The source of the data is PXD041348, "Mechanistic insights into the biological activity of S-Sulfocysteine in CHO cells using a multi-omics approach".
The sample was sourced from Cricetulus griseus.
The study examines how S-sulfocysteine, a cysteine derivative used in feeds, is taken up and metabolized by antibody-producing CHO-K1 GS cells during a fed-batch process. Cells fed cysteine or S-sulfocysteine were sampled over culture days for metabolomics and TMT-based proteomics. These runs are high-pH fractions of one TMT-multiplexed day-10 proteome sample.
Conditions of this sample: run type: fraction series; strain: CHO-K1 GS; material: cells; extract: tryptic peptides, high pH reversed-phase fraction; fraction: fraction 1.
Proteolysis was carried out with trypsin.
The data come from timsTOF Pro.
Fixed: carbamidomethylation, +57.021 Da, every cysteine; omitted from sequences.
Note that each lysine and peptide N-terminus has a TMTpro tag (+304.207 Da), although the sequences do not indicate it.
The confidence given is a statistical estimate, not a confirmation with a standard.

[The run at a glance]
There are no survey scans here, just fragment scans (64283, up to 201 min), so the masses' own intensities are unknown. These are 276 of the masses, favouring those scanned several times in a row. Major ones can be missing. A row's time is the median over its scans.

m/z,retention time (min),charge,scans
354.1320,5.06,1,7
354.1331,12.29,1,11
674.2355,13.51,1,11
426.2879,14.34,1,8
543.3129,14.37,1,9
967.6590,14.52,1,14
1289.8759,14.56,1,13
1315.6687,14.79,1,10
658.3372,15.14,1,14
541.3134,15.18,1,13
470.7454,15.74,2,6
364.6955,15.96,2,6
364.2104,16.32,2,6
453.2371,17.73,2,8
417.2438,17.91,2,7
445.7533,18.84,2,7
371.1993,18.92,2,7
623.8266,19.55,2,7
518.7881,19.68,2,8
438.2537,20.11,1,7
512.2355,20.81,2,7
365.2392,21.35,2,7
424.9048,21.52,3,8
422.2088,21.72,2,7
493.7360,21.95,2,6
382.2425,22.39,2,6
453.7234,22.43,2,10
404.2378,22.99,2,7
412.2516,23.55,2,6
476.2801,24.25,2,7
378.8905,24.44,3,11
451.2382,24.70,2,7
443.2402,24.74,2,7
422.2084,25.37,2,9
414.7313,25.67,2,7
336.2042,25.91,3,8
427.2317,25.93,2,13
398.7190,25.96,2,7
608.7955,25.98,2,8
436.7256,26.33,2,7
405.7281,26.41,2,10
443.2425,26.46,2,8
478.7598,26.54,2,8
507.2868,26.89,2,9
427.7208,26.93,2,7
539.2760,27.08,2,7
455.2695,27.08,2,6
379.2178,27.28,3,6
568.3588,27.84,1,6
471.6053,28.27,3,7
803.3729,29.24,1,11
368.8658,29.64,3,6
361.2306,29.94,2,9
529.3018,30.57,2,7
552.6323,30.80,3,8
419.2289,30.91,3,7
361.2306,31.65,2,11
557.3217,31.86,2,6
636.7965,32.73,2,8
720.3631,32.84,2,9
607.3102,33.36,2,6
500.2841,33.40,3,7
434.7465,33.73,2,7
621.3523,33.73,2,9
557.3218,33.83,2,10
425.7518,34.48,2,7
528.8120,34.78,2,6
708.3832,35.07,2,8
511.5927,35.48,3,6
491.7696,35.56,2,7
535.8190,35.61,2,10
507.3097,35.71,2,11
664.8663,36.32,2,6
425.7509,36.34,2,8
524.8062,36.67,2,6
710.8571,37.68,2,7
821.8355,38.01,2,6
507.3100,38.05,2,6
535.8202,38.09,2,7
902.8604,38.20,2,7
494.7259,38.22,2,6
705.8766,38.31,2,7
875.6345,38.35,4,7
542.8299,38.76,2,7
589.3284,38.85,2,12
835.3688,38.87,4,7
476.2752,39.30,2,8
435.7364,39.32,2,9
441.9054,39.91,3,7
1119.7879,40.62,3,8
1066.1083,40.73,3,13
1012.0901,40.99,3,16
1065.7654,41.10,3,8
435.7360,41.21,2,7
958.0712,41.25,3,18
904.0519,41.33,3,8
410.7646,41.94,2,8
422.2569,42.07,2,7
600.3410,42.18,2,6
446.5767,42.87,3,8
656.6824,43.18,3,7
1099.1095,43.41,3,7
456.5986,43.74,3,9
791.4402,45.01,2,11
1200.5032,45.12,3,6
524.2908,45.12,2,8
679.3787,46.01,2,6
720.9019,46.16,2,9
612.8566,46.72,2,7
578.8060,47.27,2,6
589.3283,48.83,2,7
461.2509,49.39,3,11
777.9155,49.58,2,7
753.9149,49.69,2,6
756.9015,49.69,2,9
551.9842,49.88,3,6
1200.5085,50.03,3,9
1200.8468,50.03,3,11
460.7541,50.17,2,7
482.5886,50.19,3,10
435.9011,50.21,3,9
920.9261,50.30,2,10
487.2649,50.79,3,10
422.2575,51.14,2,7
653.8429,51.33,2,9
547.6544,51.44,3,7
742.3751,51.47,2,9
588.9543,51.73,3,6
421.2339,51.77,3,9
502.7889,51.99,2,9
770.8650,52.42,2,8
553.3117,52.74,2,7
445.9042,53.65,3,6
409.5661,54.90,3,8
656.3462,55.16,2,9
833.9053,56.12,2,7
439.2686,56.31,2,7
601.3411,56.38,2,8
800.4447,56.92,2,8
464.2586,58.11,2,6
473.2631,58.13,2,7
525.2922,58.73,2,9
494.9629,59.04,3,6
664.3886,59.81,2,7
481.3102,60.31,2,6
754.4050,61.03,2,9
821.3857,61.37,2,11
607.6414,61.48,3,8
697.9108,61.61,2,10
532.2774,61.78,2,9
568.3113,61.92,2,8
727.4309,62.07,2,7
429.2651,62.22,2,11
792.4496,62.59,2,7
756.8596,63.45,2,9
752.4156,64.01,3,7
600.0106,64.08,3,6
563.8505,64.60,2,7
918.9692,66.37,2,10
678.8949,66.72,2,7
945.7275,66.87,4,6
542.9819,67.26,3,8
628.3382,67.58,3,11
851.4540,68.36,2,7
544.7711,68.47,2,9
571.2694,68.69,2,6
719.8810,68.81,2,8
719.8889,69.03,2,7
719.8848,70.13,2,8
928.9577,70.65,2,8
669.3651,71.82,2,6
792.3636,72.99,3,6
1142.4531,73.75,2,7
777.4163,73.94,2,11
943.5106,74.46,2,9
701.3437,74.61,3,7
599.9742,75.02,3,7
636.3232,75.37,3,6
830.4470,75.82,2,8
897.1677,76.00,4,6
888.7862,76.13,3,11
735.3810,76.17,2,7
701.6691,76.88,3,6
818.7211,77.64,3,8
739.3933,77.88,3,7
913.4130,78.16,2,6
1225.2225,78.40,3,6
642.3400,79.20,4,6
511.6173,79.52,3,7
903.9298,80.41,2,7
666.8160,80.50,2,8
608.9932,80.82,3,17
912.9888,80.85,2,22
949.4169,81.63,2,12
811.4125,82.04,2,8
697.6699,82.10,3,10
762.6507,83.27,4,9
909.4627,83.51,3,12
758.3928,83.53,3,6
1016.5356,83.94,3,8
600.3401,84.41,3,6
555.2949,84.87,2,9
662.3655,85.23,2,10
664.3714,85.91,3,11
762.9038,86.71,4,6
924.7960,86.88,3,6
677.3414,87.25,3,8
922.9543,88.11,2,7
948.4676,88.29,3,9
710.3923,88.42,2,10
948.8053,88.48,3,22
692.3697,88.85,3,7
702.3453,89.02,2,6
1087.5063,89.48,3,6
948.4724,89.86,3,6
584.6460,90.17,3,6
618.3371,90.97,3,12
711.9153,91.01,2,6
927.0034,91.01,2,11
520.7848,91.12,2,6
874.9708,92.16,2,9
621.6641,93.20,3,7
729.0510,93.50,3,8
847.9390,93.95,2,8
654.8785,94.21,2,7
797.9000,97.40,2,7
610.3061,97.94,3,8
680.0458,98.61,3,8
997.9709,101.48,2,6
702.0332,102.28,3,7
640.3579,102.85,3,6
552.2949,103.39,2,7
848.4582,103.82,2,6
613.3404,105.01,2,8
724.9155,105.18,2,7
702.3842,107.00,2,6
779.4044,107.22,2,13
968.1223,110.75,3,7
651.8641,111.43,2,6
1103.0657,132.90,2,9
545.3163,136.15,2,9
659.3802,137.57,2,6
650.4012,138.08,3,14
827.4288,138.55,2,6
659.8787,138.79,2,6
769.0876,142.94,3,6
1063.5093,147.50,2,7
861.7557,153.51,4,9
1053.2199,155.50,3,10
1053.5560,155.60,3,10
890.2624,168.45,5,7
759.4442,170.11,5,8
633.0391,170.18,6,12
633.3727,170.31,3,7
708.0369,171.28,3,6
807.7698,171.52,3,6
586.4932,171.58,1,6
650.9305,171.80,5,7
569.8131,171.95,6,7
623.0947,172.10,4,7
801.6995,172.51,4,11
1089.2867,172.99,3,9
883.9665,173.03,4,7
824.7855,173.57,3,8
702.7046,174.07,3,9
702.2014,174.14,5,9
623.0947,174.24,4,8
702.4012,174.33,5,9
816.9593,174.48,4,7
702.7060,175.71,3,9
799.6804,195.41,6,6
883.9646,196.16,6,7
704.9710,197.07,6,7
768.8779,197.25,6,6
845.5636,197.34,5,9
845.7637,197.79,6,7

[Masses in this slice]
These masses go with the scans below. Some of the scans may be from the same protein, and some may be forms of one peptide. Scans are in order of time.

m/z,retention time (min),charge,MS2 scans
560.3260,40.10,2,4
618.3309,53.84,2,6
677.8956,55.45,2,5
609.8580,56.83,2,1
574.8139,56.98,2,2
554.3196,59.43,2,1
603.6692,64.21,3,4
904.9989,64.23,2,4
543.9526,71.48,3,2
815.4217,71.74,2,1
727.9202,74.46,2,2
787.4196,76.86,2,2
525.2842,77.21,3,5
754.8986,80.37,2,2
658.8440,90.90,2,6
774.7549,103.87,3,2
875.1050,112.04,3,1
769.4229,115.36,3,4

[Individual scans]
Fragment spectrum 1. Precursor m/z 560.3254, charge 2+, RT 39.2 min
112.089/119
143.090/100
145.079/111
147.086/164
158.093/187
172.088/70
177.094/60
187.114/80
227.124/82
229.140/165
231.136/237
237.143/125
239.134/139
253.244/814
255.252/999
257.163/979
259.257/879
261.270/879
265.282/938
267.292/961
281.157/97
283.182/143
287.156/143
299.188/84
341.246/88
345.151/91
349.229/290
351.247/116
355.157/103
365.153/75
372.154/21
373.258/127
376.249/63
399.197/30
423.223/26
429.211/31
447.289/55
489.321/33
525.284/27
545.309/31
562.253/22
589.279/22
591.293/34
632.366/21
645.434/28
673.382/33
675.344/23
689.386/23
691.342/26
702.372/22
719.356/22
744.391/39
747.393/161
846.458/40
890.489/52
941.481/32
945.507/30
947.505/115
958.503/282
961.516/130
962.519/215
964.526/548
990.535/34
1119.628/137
Best match: AAQGDVVR
How sure: 0.70
From: Bifunctional glutamate/proline--tRNA ligase (EPRS1, Q7SIA2), if the peptide is right
Fragment ions: y1-NH3 at 158.093, y2-NH3 at 257.163, y3 at 373.258, b1 at 376.249, b2 at 447.289, y5 at 545.309, b4 at 632.366, y7 at 744.391, b5 at 747.393, b6 at 846.458

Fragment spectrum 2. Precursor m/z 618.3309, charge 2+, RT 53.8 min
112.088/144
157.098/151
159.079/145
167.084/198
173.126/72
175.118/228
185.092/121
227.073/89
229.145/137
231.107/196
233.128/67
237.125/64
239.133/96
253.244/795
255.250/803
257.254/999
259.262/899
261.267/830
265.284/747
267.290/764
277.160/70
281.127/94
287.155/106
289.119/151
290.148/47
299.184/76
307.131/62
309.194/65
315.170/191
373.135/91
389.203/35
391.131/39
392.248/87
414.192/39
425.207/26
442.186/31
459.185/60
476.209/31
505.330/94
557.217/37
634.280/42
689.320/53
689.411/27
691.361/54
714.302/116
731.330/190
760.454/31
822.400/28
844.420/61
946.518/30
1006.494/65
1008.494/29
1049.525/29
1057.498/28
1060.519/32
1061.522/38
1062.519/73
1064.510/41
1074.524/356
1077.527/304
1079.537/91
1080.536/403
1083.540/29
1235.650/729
Best match: SLPSAGEDR
How sure: 0.90
From: Bifunctional glutamate/proline--tRNA ligase (EPRS1, Q7SIA2)
Fragment ions: imm R-NH3 at 112.088, y1 at 175.118, y2 at 290.148, b1 at 392.248, y8-NH3^2 at 414.192, y4-NH3 at 459.185, y4 at 476.209, b2 at 505.330, y6 at 634.280, b4 at 689.411, y7-NH3 at 714.302, y7 at 731.330, b5 at 760.454, y8 at 844.420, b7 at 946.518, precursor at 1235.650

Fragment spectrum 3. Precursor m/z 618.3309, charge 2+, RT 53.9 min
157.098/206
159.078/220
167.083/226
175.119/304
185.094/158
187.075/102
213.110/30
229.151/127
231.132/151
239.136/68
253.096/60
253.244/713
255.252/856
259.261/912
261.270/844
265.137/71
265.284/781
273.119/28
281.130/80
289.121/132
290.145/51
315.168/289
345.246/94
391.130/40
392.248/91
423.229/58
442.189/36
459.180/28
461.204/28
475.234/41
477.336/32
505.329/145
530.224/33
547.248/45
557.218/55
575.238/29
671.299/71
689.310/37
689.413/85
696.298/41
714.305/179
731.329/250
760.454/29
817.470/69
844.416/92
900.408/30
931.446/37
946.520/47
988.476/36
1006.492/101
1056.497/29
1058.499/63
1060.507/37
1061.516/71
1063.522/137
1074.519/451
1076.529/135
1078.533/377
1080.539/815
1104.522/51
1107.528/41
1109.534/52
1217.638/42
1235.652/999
Same precursor as scan 2 and at about the same time. Shared peaks include that scan's b2, b4, b5, b7, y1, y2, y7 and y8.
Best match: SLPSAGEDR
How sure: 0.90
From: Bifunctional glutamate/proline--tRNA ligase (EPRS1, Q7SIA2)
Fragment ions: y1 at 175.119, y2-NH3 at 273.119, y2 at 290.145, b1 at 392.248, y4-NH3 at 459.180, a2 at 477.336, b2 at 505.329, y5-NH3 at 530.224, y5 at 547.248, b4 at 689.413, y7-NH3 at 714.305, y7 at 731.329, b5 at 760.454, b6 at 817.470, y8 at 844.416, b7 at 946.520, precursor at 1235.652

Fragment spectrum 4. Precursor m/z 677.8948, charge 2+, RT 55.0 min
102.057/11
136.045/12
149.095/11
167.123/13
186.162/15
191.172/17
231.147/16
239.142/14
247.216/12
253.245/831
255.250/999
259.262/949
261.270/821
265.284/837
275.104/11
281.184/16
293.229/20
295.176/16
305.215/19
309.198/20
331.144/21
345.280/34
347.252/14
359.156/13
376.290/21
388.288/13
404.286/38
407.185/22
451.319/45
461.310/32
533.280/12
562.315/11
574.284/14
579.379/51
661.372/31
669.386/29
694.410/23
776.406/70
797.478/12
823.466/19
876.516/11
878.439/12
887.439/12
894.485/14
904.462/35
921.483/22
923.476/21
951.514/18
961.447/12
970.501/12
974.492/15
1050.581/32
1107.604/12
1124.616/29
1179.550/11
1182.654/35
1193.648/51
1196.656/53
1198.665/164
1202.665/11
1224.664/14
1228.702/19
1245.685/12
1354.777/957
Best match: VGAEDQK
How sure: 0.90
From: diphthine methyl ester synthase (LOC100755934, A0A9J7J6E4)
Fragment ions: whole tag at 305.215, a1 at 376.290, b1 at 404.286, y1 at 451.319, b2 at 461.310, y2 at 579.379, b4 at 661.372, precursor-NH3^2 at 669.386, y3 at 694.410, b5 at 776.406, b6-NH3 at 887.439, y5 at 894.485, b6 at 904.462, y6 at 951.514, precursor at 1354.777

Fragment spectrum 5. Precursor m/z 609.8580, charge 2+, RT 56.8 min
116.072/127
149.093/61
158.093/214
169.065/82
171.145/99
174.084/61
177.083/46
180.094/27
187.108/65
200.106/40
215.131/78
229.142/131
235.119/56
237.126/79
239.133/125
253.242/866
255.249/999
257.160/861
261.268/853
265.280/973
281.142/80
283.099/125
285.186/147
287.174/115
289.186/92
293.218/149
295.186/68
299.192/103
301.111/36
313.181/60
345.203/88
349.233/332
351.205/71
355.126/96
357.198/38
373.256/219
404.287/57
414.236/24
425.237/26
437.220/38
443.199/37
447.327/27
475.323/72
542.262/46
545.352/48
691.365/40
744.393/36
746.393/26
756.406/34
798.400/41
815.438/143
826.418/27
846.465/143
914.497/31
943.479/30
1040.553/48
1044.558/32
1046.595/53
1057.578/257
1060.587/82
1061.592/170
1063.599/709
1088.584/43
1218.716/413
Best match: VAAQGDVVR
How sure: 0.90
From: Bifunctional glutamate/proline--tRNA ligase (EPRS1, Q7SIA2)
Fragment ions: y1-NH3 at 158.093, y2-NH3 at 257.160, y3 at 373.256, b1 at 404.287, a2 at 447.327, b2 at 475.323, y7 at 744.393, y8-NH3 at 798.400, y8 at 815.438, b6 at 846.465, precursor at 1218.716

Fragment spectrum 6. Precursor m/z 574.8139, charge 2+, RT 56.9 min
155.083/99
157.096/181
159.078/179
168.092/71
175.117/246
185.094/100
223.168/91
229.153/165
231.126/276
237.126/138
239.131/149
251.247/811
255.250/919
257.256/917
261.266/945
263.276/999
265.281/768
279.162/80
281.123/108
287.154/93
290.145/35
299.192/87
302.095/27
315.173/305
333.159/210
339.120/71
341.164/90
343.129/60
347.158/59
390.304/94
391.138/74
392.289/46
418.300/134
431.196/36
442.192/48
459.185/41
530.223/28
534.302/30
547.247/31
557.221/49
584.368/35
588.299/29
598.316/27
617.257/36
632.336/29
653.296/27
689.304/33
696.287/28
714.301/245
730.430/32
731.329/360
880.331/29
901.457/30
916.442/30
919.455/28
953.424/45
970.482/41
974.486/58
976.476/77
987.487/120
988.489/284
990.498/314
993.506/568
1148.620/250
Relative to scan 2, this peptide measures about 87.03 Da lighter. The peaks in common include that scan's y1, y2 and y7. Shifted by that mass: that scan's b2 to 418.300 (b1 here), y6 to 547.247 (y5 here).
Best match: LPSAGEDR
How sure: 0.75
From: Bifunctional glutamate/proline--tRNA ligase (EPRS1, Q7SIA2), if the peptide is right
Fragment ions: y1 at 175.117, y2 at 290.145, a1 at 390.304, b1 at 418.300, y4-NH3 at 459.185, y5-NH3 at 530.223, y5 at 547.247, b3-H2O at 584.368, y6-NH3 at 617.257, y7-NH3 at 714.301, b5 at 730.430, y7 at 731.329, precursor at 1148.620

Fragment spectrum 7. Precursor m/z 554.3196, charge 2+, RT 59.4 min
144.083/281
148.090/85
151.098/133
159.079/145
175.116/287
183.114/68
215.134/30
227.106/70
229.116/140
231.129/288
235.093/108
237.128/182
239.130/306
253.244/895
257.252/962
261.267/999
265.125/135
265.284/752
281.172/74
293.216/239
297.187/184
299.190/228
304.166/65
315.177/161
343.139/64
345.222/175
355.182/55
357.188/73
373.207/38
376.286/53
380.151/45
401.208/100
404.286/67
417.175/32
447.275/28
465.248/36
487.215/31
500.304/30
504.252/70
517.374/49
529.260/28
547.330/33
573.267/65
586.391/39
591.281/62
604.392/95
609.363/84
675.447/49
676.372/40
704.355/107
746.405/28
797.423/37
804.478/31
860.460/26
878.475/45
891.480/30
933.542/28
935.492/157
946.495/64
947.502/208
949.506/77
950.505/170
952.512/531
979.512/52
Best match: VLSAEER
How sure: 0.90
From: WD repeat and HMG-box DNA-binding protein 1 (Wdhd1, A0A9J7J6Y6)
Fragment ions: y1 at 175.116, y2 at 304.166, a1 at 376.286, b1 at 404.286, y4-NH3 at 487.215, y4 at 504.252, b2 at 517.374, y5-H2O at 573.267, b3-H2O at 586.391, y5 at 591.281, b3 at 604.392, b4 at 675.447, y6 at 704.355, b5 at 804.478, b6 at 933.542

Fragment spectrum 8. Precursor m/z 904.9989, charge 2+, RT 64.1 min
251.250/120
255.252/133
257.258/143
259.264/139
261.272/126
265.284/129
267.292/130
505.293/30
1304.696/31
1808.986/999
Best match: AEPAGPETTEAK
How sure: 0.60
From: Bifunctional glutamate/proline--tRNA ligase (EPRS1, Q7SIA2), if the peptide is right
Fragment ions: b2 at 505.293, y10 at 1304.696, precursor at 1808.986

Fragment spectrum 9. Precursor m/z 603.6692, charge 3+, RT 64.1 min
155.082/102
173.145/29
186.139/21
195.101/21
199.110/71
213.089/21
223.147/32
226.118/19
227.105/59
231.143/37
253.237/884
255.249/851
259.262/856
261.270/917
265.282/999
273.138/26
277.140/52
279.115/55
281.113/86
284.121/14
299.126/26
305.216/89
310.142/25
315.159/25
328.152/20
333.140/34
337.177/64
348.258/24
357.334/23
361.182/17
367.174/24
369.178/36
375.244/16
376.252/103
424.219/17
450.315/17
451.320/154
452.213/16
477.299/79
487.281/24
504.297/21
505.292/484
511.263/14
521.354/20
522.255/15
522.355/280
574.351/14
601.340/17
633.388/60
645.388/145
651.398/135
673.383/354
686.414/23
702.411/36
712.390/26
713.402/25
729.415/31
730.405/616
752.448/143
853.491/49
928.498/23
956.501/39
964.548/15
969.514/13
Best match: AEPAGPETTEAK
How sure: 0.99
From: Bifunctional glutamate/proline--tRNA ligase (EPRS1, Q7SIA2)
Fragment ions: internal PAG at 226.118, whole tag at 305.216, internal PET-H2O at 310.142, internal PET at 328.152, a1 at 348.258, b1 at 376.252, y1 at 451.320, internal PAGPE at 452.213, a2 at 477.299, b2-H2O at 487.281, b2 at 505.292, y2 at 522.355, a3 at 574.351, y3-H2O at 633.388, a4 at 645.388, y3 at 651.398, b4 at 673.383, a5 at 702.411, b5-H2O at 712.390, b5 at 730.405, y4 at 752.448, y5 at 853.491, b7 at 956.501

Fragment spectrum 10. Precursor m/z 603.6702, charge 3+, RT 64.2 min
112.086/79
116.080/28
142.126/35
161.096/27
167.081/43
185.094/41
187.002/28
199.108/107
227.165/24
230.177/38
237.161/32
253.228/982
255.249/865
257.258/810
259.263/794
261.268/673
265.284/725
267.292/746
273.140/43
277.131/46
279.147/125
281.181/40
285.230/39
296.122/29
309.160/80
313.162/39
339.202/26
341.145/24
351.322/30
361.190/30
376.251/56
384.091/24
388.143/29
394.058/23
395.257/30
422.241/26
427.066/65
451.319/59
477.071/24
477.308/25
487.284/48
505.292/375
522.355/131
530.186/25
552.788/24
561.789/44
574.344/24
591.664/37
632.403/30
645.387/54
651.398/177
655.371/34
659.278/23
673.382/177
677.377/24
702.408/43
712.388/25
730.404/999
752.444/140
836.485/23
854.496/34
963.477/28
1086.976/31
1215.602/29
The same precursor as scan 9 and at about the same time. Recurring here: that scan's b1, b2, b4, b5, y1, y2, y3 and y4.
Best match: AEPAGPETTEAK
How sure: 0.99
From: Bifunctional glutamate/proline--tRNA ligase (EPRS1, Q7SIA2)
Fragment ions: b1 at 376.251, y1 at 451.319, b2-H2O at 487.284, b2 at 505.292, y2 at 522.355, a4 at 645.387, y3 at 651.398, b4-H2O at 655.371, b4 at 673.382, a5 at 702.408, b5-H2O at 712.388, b5 at 730.404, y4 at 752.444

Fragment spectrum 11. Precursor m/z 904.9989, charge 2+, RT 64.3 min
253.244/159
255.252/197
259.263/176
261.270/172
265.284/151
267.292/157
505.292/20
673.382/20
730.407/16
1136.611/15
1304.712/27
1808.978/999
Same neutral mass as scan 9, at another charge and at about the same time. Recurring here: scan 9's b2, b4 and b5.
Best match: AEPAGPETTEAK
How sure: 0.90
From: Bifunctional glutamate/proline--tRNA ligase (EPRS1, Q7SIA2)
Fragment ions: b2 at 505.292, b4 at 673.382, b5 at 730.407, y8 at 1136.611, y10 at 1304.712, precursor at 1808.978

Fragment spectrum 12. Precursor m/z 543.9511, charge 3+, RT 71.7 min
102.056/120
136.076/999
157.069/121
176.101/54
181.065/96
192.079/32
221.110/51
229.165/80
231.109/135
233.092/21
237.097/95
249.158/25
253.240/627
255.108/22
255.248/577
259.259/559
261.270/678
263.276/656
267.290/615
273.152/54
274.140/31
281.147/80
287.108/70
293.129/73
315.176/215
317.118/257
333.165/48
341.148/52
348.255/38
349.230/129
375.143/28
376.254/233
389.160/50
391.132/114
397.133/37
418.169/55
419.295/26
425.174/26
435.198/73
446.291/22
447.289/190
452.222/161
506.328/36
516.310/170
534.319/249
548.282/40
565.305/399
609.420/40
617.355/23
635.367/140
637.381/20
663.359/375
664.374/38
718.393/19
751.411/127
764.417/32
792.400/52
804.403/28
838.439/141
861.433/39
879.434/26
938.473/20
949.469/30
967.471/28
Best match: AASEESSVLYNR
How sure: 0.99
From: Bifunctional glutamate/proline--tRNA ligase (EPRS1, Q7SIA2)
Fragment ions: imm E at 102.056, imm Y at 136.076, internal SSV at 274.140, a1 at 348.255, b1 at 376.254, a2 at 419.295, y3-NH3 at 435.198, b2 at 447.289, y3 at 452.222, a3 at 506.328, b3-H2O at 516.310, b3 at 534.319, y4-NH3 at 548.282, y4 at 565.305, a4 at 635.367, b4 at 663.359, y5 at 664.374, y6 at 751.411, b5 at 792.400, y7 at 838.439, b6-H2O at 861.433, b6 at 879.434, y8-H2O at 949.469, y8 at 967.471

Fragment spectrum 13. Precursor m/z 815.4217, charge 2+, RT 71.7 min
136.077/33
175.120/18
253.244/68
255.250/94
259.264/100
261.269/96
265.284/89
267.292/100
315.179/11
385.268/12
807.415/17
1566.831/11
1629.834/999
Best match: AASEESSVLYNR
How sure: 0.60
From: Bifunctional glutamate/proline--tRNA ligase (EPRS1, Q7SIA2), if the peptide is right
Fragment ions: imm Y at 136.077, y1 at 175.120, precursor at 1629.834

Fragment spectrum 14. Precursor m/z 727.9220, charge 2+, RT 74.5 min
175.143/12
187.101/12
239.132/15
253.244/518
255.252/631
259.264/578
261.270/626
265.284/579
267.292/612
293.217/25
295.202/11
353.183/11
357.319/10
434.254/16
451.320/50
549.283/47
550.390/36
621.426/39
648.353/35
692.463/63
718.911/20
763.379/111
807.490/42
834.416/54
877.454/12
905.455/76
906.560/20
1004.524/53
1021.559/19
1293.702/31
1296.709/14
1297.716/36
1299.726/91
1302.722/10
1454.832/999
Best match: EDVDAAVK
How sure: 0.90
From: Bifunctional glutamate/proline--tRNA ligase (EPRS1, Q7SIA2)
Fragment ions: b1 at 434.254, y1 at 451.320, b2 at 549.283, y2 at 550.390, y3 at 621.426, b3 at 648.353, y4 at 692.463, precursor-H2O^2 at 718.911, b4 at 763.379, y5 at 807.490, b5 at 834.416, a6 at 877.454, b6 at 905.455, y6 at 906.560, b7 at 1004.524, precursor at 1454.832

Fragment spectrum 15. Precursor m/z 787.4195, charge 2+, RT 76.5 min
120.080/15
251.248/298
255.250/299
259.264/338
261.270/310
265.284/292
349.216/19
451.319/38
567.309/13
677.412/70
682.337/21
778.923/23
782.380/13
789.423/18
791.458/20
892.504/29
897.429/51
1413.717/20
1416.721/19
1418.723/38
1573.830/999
Best match: FDDTNPEK
How sure: 0.90
From: Bifunctional glutamate/proline--tRNA ligase (EPRS1, Q7SIA2)
Fragment ions: imm F at 120.080, y1 at 451.319, b2 at 567.309, y3 at 677.412, b3 at 682.337, y4 at 791.458, y5 at 892.504, b5 at 897.429, precursor at 1573.830

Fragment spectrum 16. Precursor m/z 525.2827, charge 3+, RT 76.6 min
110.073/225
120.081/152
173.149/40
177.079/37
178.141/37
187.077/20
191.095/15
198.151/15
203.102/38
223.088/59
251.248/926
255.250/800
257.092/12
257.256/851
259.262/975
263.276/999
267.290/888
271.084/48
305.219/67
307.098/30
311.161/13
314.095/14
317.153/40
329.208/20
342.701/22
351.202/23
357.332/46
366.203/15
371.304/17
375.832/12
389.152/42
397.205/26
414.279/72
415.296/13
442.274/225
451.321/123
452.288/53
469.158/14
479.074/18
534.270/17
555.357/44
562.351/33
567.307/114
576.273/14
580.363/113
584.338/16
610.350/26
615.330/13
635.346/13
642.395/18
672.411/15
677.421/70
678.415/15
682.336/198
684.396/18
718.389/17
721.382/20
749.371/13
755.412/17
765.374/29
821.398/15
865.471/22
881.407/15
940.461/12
Same neutral mass as scan 15, in a different charge state and at about the same time. Recurring here: scan 15's b2, b3, y1 and y3.
Best match: FDDTNPEK
How sure: 0.90
From: Bifunctional glutamate/proline--tRNA ligase (EPRS1, Q7SIA2)
Fragment ions: imm F at 120.081, y1 at 451.321, b1 at 452.288, y2-H2O at 562.351, b2 at 567.307, y2 at 580.363, y3 at 677.421, b3 at 682.336, b4-H2O at 765.374

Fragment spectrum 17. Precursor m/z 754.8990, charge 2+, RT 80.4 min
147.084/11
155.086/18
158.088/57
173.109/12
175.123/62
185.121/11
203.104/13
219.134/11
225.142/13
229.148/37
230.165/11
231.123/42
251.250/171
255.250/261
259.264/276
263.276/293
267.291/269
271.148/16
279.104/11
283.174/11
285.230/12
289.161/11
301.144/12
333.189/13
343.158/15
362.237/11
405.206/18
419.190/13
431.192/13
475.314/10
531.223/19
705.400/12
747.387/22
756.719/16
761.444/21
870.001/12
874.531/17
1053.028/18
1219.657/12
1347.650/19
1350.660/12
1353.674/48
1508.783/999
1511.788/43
Best match: GITNALSEEDR
How sure: 0.85
From: Bifunctional glutamate/proline--tRNA ligase (EPRS1, Q7SIA2)
Fragment ions: b1 at 362.237, y3 at 419.190, b2 at 475.314, b5 at 761.444, b6 at 874.531, b9 at 1219.657, precursor at 1508.783

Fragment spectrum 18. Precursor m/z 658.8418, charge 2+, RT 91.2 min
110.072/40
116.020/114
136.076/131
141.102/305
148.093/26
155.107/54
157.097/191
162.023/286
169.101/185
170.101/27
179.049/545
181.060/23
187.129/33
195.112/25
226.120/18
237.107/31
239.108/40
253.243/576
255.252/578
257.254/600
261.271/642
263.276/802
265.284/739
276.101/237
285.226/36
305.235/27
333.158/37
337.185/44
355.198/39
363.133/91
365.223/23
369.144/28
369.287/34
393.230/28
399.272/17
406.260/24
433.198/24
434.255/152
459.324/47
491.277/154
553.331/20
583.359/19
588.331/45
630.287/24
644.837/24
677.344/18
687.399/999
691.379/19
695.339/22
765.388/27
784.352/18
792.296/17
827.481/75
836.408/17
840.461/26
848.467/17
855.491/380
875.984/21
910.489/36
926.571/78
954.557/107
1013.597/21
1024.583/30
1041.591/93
Best match: EGPVPAVSPC
How sure: 0.99
From: Bifunctional glutamate/proline--tRNA ligase (EPRS1, Q7SIA2)
Fragment ions: y1 at 179.049, y2 at 276.101, internal PAVS at 355.198, y3 at 363.133, a1 at 406.260, b1 at 434.255, b2 at 491.277, b3 at 588.331, y6 at 630.287, b4 at 687.399, b6 at 855.491, b7 at 954.557, a8 at 1013.597, b8 at 1041.591

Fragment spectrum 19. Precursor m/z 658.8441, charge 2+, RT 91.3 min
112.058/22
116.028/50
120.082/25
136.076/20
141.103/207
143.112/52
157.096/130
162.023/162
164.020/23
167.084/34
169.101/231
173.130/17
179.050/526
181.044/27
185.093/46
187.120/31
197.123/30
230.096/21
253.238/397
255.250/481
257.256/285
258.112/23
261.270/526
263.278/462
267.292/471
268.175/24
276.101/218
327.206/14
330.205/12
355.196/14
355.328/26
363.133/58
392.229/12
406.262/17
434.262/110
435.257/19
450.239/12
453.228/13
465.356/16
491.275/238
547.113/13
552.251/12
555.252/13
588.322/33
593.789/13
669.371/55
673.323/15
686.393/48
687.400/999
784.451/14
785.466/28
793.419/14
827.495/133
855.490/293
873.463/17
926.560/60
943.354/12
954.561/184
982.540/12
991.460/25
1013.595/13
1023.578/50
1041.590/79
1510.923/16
Same precursor as scan 18 and at about the same time. Recurring here: that scan's b2, b4, b6, b7, b8, y1, y2 and y3.
Best match: EGPVPAVSPC
How sure: 0.99
From: Bifunctional glutamate/proline--tRNA ligase (EPRS1, Q7SIA2)
Fragment ions: y1 at 179.050, y2 at 276.101, internal PAVS at 355.196, y3 at 363.133, a1 at 406.262, b1 at 434.262, b2 at 491.275, b4 at 687.400, b5 at 784.451, a6 at 827.495, b6 at 855.490, a7 at 926.560, b7 at 954.561, a8 at 1013.595, b8-H2O at 1023.578, b8 at 1041.590

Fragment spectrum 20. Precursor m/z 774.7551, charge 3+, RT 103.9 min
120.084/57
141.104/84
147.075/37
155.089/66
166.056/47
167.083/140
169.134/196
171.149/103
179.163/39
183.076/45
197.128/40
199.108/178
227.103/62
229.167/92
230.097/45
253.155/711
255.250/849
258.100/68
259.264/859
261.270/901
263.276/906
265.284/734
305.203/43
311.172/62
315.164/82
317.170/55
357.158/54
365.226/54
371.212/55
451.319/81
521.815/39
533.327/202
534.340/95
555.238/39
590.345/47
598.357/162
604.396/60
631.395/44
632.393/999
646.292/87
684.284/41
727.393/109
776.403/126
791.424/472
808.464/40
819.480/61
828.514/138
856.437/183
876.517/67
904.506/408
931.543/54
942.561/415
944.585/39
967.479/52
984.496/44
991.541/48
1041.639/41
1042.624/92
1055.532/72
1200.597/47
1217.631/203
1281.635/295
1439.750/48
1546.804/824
Best match: EVVPVNVPEAQEEM(ox)K
How sure: 0.99
From: Bifunctional glutamate/proline--tRNA ligase (EPRS1, Q7SIA2)
Fragment ions: internal PVN at 311.172, y1 at 451.319, b2 at 533.327, internal PEAQE at 555.238, y2 at 598.357, a3 at 604.396, b3 at 632.393, internal PEAQEE at 684.284, y3 at 727.393, b5 at 828.514, y4 at 856.437, b6 at 942.561, y5-NH3 at 967.479, y5 at 984.496, y6-CH4SO at 991.541, b7 at 1041.639, y6 at 1055.532, y8-CH4SO at 1217.631, y8 at 1281.635

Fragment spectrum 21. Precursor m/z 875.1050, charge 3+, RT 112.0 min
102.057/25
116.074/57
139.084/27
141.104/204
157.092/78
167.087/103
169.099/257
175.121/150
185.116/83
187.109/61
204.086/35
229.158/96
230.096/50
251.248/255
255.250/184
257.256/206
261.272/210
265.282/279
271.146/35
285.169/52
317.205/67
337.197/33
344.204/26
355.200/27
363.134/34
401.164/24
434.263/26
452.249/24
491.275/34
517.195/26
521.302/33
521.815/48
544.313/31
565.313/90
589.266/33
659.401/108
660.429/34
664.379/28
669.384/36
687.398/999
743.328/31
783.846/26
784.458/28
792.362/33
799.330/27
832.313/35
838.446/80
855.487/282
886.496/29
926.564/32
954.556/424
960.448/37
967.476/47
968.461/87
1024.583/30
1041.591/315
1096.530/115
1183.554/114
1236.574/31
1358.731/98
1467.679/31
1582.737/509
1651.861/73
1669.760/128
Relative to scan 12, this peptide measures about 993.46 Da heavier. The peaks in common include that scan's y4, y5, y7 and y8.
Best match: EGPVPAVSPCAASEESSVLYNR
How sure: 0.99
From: Bifunctional glutamate/proline--tRNA ligase (EPRS1, Q7SIA2)
Fragment ions: internal PA-CO at 141.104, internal PA at 169.099, y1 at 175.121, internal VS at 187.109, internal PAVS at 355.200, b1 at 434.263, internal PAVSP at 452.249, b2 at 491.275, y4 at 565.313, y5 at 664.379, b4-H2O at 669.384, b4 at 687.398, y13^2 at 743.328, b5 at 784.458, y7 at 838.446, b6 at 855.487, a7 at 926.564, b7 at 954.556, y18-NH3^2 at 960.448, y8 at 967.476, b8 at 1041.591, y9 at 1096.530, y10 at 1183.554, y11-H2O at 1236.574, y13-H2O at 1467.679, y14 at 1582.737, y15 at 1669.760

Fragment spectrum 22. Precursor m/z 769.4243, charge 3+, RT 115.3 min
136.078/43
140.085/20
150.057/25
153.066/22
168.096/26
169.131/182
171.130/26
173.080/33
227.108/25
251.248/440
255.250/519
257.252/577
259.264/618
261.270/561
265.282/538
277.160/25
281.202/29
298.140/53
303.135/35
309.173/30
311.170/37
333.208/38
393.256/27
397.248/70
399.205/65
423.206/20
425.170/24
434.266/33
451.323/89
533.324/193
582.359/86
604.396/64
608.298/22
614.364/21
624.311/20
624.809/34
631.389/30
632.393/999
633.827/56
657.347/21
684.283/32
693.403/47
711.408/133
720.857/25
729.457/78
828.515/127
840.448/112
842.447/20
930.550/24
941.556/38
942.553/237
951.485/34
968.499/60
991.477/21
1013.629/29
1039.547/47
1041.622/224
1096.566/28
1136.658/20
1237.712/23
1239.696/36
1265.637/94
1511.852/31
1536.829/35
Compared with scan 20, the neutral mass is about 15.99 Da lighter. Shared peaks include that scan's b2, b3, b5, b6, b7 and y1. Moved by the same mass: that scan's y2 to 582.359, y3 to 711.408, y4 to 840.448, y5 to 968.499, y6 to 1039.547.
Best match: EVVPVNVPEAQEEMK
How sure: 0.99
From: Bifunctional glutamate/proline--tRNA ligase (EPRS1, Q7SIA2)
Fragment ions: internal PEA at 298.140, internal PVN at 311.170, y1 at 451.323, b2 at 533.324, y2 at 582.359, a3 at 604.396, y8-H2O^2 at 624.311, y8-NH3^2 at 624.809, b3 at 632.393, internal PEAQEE at 684.283, y3-H2O at 693.403, y3 at 711.408, b4 at 729.457, b5 at 828.515, y4 at 840.448, b6 at 942.553, y5-NH3 at 951.485, y5 at 968.499, a7 at 1013.629, y6 at 1039.547, b7 at 1041.622, y8 at 1265.637

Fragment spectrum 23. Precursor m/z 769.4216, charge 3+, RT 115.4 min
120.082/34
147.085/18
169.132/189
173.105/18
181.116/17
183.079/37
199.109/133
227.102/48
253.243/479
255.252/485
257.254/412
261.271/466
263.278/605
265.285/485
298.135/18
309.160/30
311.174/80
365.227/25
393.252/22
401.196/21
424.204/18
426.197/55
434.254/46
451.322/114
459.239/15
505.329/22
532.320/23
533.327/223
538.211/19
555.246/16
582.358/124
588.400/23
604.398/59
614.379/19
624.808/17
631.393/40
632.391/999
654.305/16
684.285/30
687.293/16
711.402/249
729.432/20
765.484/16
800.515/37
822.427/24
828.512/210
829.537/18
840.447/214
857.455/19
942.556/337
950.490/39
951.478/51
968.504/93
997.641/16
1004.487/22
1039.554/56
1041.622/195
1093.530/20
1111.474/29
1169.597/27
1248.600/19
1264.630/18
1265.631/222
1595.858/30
Same precursor as scan 22 and at about the same time. Shared peaks include that scan's b7, y1, y2, y3, y4, y5, y6 and y8.
Best match: EVVPVNVPEAQEEMK
How sure: 0.99
From: Bifunctional glutamate/proline--tRNA ligase (EPRS1, Q7SIA2)
Fragment ions: internal PE-CO at 199.109, internal PE at 227.102, internal PEAQ at 426.197, b1 at 434.254, y1 at 451.322, a2 at 505.329, b2 at 533.327, y2 at 582.358, a3 at 604.398, b3-H2O at 614.379, y8-NH3^2 at 624.808, b3 at 632.391, internal PEAQEE at 684.285, y3 at 711.402, a5 at 800.515, y4-H2O at 822.427, b5 at 828.512, y4 at 840.447, b6 at 942.556, y5-H2O at 950.490, y5-NH3 at 951.478, y5 at 968.504, y6 at 1039.554, b7 at 1041.622, y8-NH3 at 1248.600, y8 at 1265.631, b12 at 1595.858

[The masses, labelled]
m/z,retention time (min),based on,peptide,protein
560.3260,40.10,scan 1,AAQGDVVR (uncertain),"EPRS1, if the peptide is right"
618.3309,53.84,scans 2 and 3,SLPSAGEDR,EPRS1
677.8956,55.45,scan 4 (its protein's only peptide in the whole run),VGAEDQK,diphthine methyl ester synthase (A0A9J7J6E4) (rests on one peptide)
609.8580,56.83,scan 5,VAAQGDVVR,EPRS1
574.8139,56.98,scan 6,LPSAGEDR (uncertain),"EPRS1, if the peptide is right"
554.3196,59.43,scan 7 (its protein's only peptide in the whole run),VLSAEER,Wdhd1 (rests on one peptide)
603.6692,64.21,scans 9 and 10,AEPAGPETTEAK,EPRS1
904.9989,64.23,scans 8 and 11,AEPAGPETTEAK,EPRS1
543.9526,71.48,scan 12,AASEESSVLYNR,EPRS1
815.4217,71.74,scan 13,AASEESSVLYNR (uncertain),"EPRS1, if the peptide is right"
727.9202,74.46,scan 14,EDVDAAVK,EPRS1
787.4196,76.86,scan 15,FDDTNPEK,EPRS1
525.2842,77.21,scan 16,FDDTNPEK,EPRS1
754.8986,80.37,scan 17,GITNALSEEDR,EPRS1
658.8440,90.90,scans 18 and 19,EGPVPAVSPC,EPRS1
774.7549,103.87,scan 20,EVVPVNVPEAQEEM(ox)K,EPRS1
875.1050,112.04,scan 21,EGPVPAVSPCAASEESSVLYNR,EPRS1
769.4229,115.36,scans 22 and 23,EVVPVNVPEAQEEMK,EPRS1

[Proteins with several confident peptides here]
- Scans 2, 3, 5, 9, 10, 11, 12, 14, 15, 16, 17, 18, 19, 20, 21, 22 and 23: 10 peptides of Bifunctional glutamate/proline--tRNA ligase (EPRS1, Q7SIA2). These scans cover residues 236-243, 514-528, 734-764, 774-781, 815-823, 890-901 and 1309-1319 of its 1511 residues. Scans 1, 6, 8 and 13 may belong here too.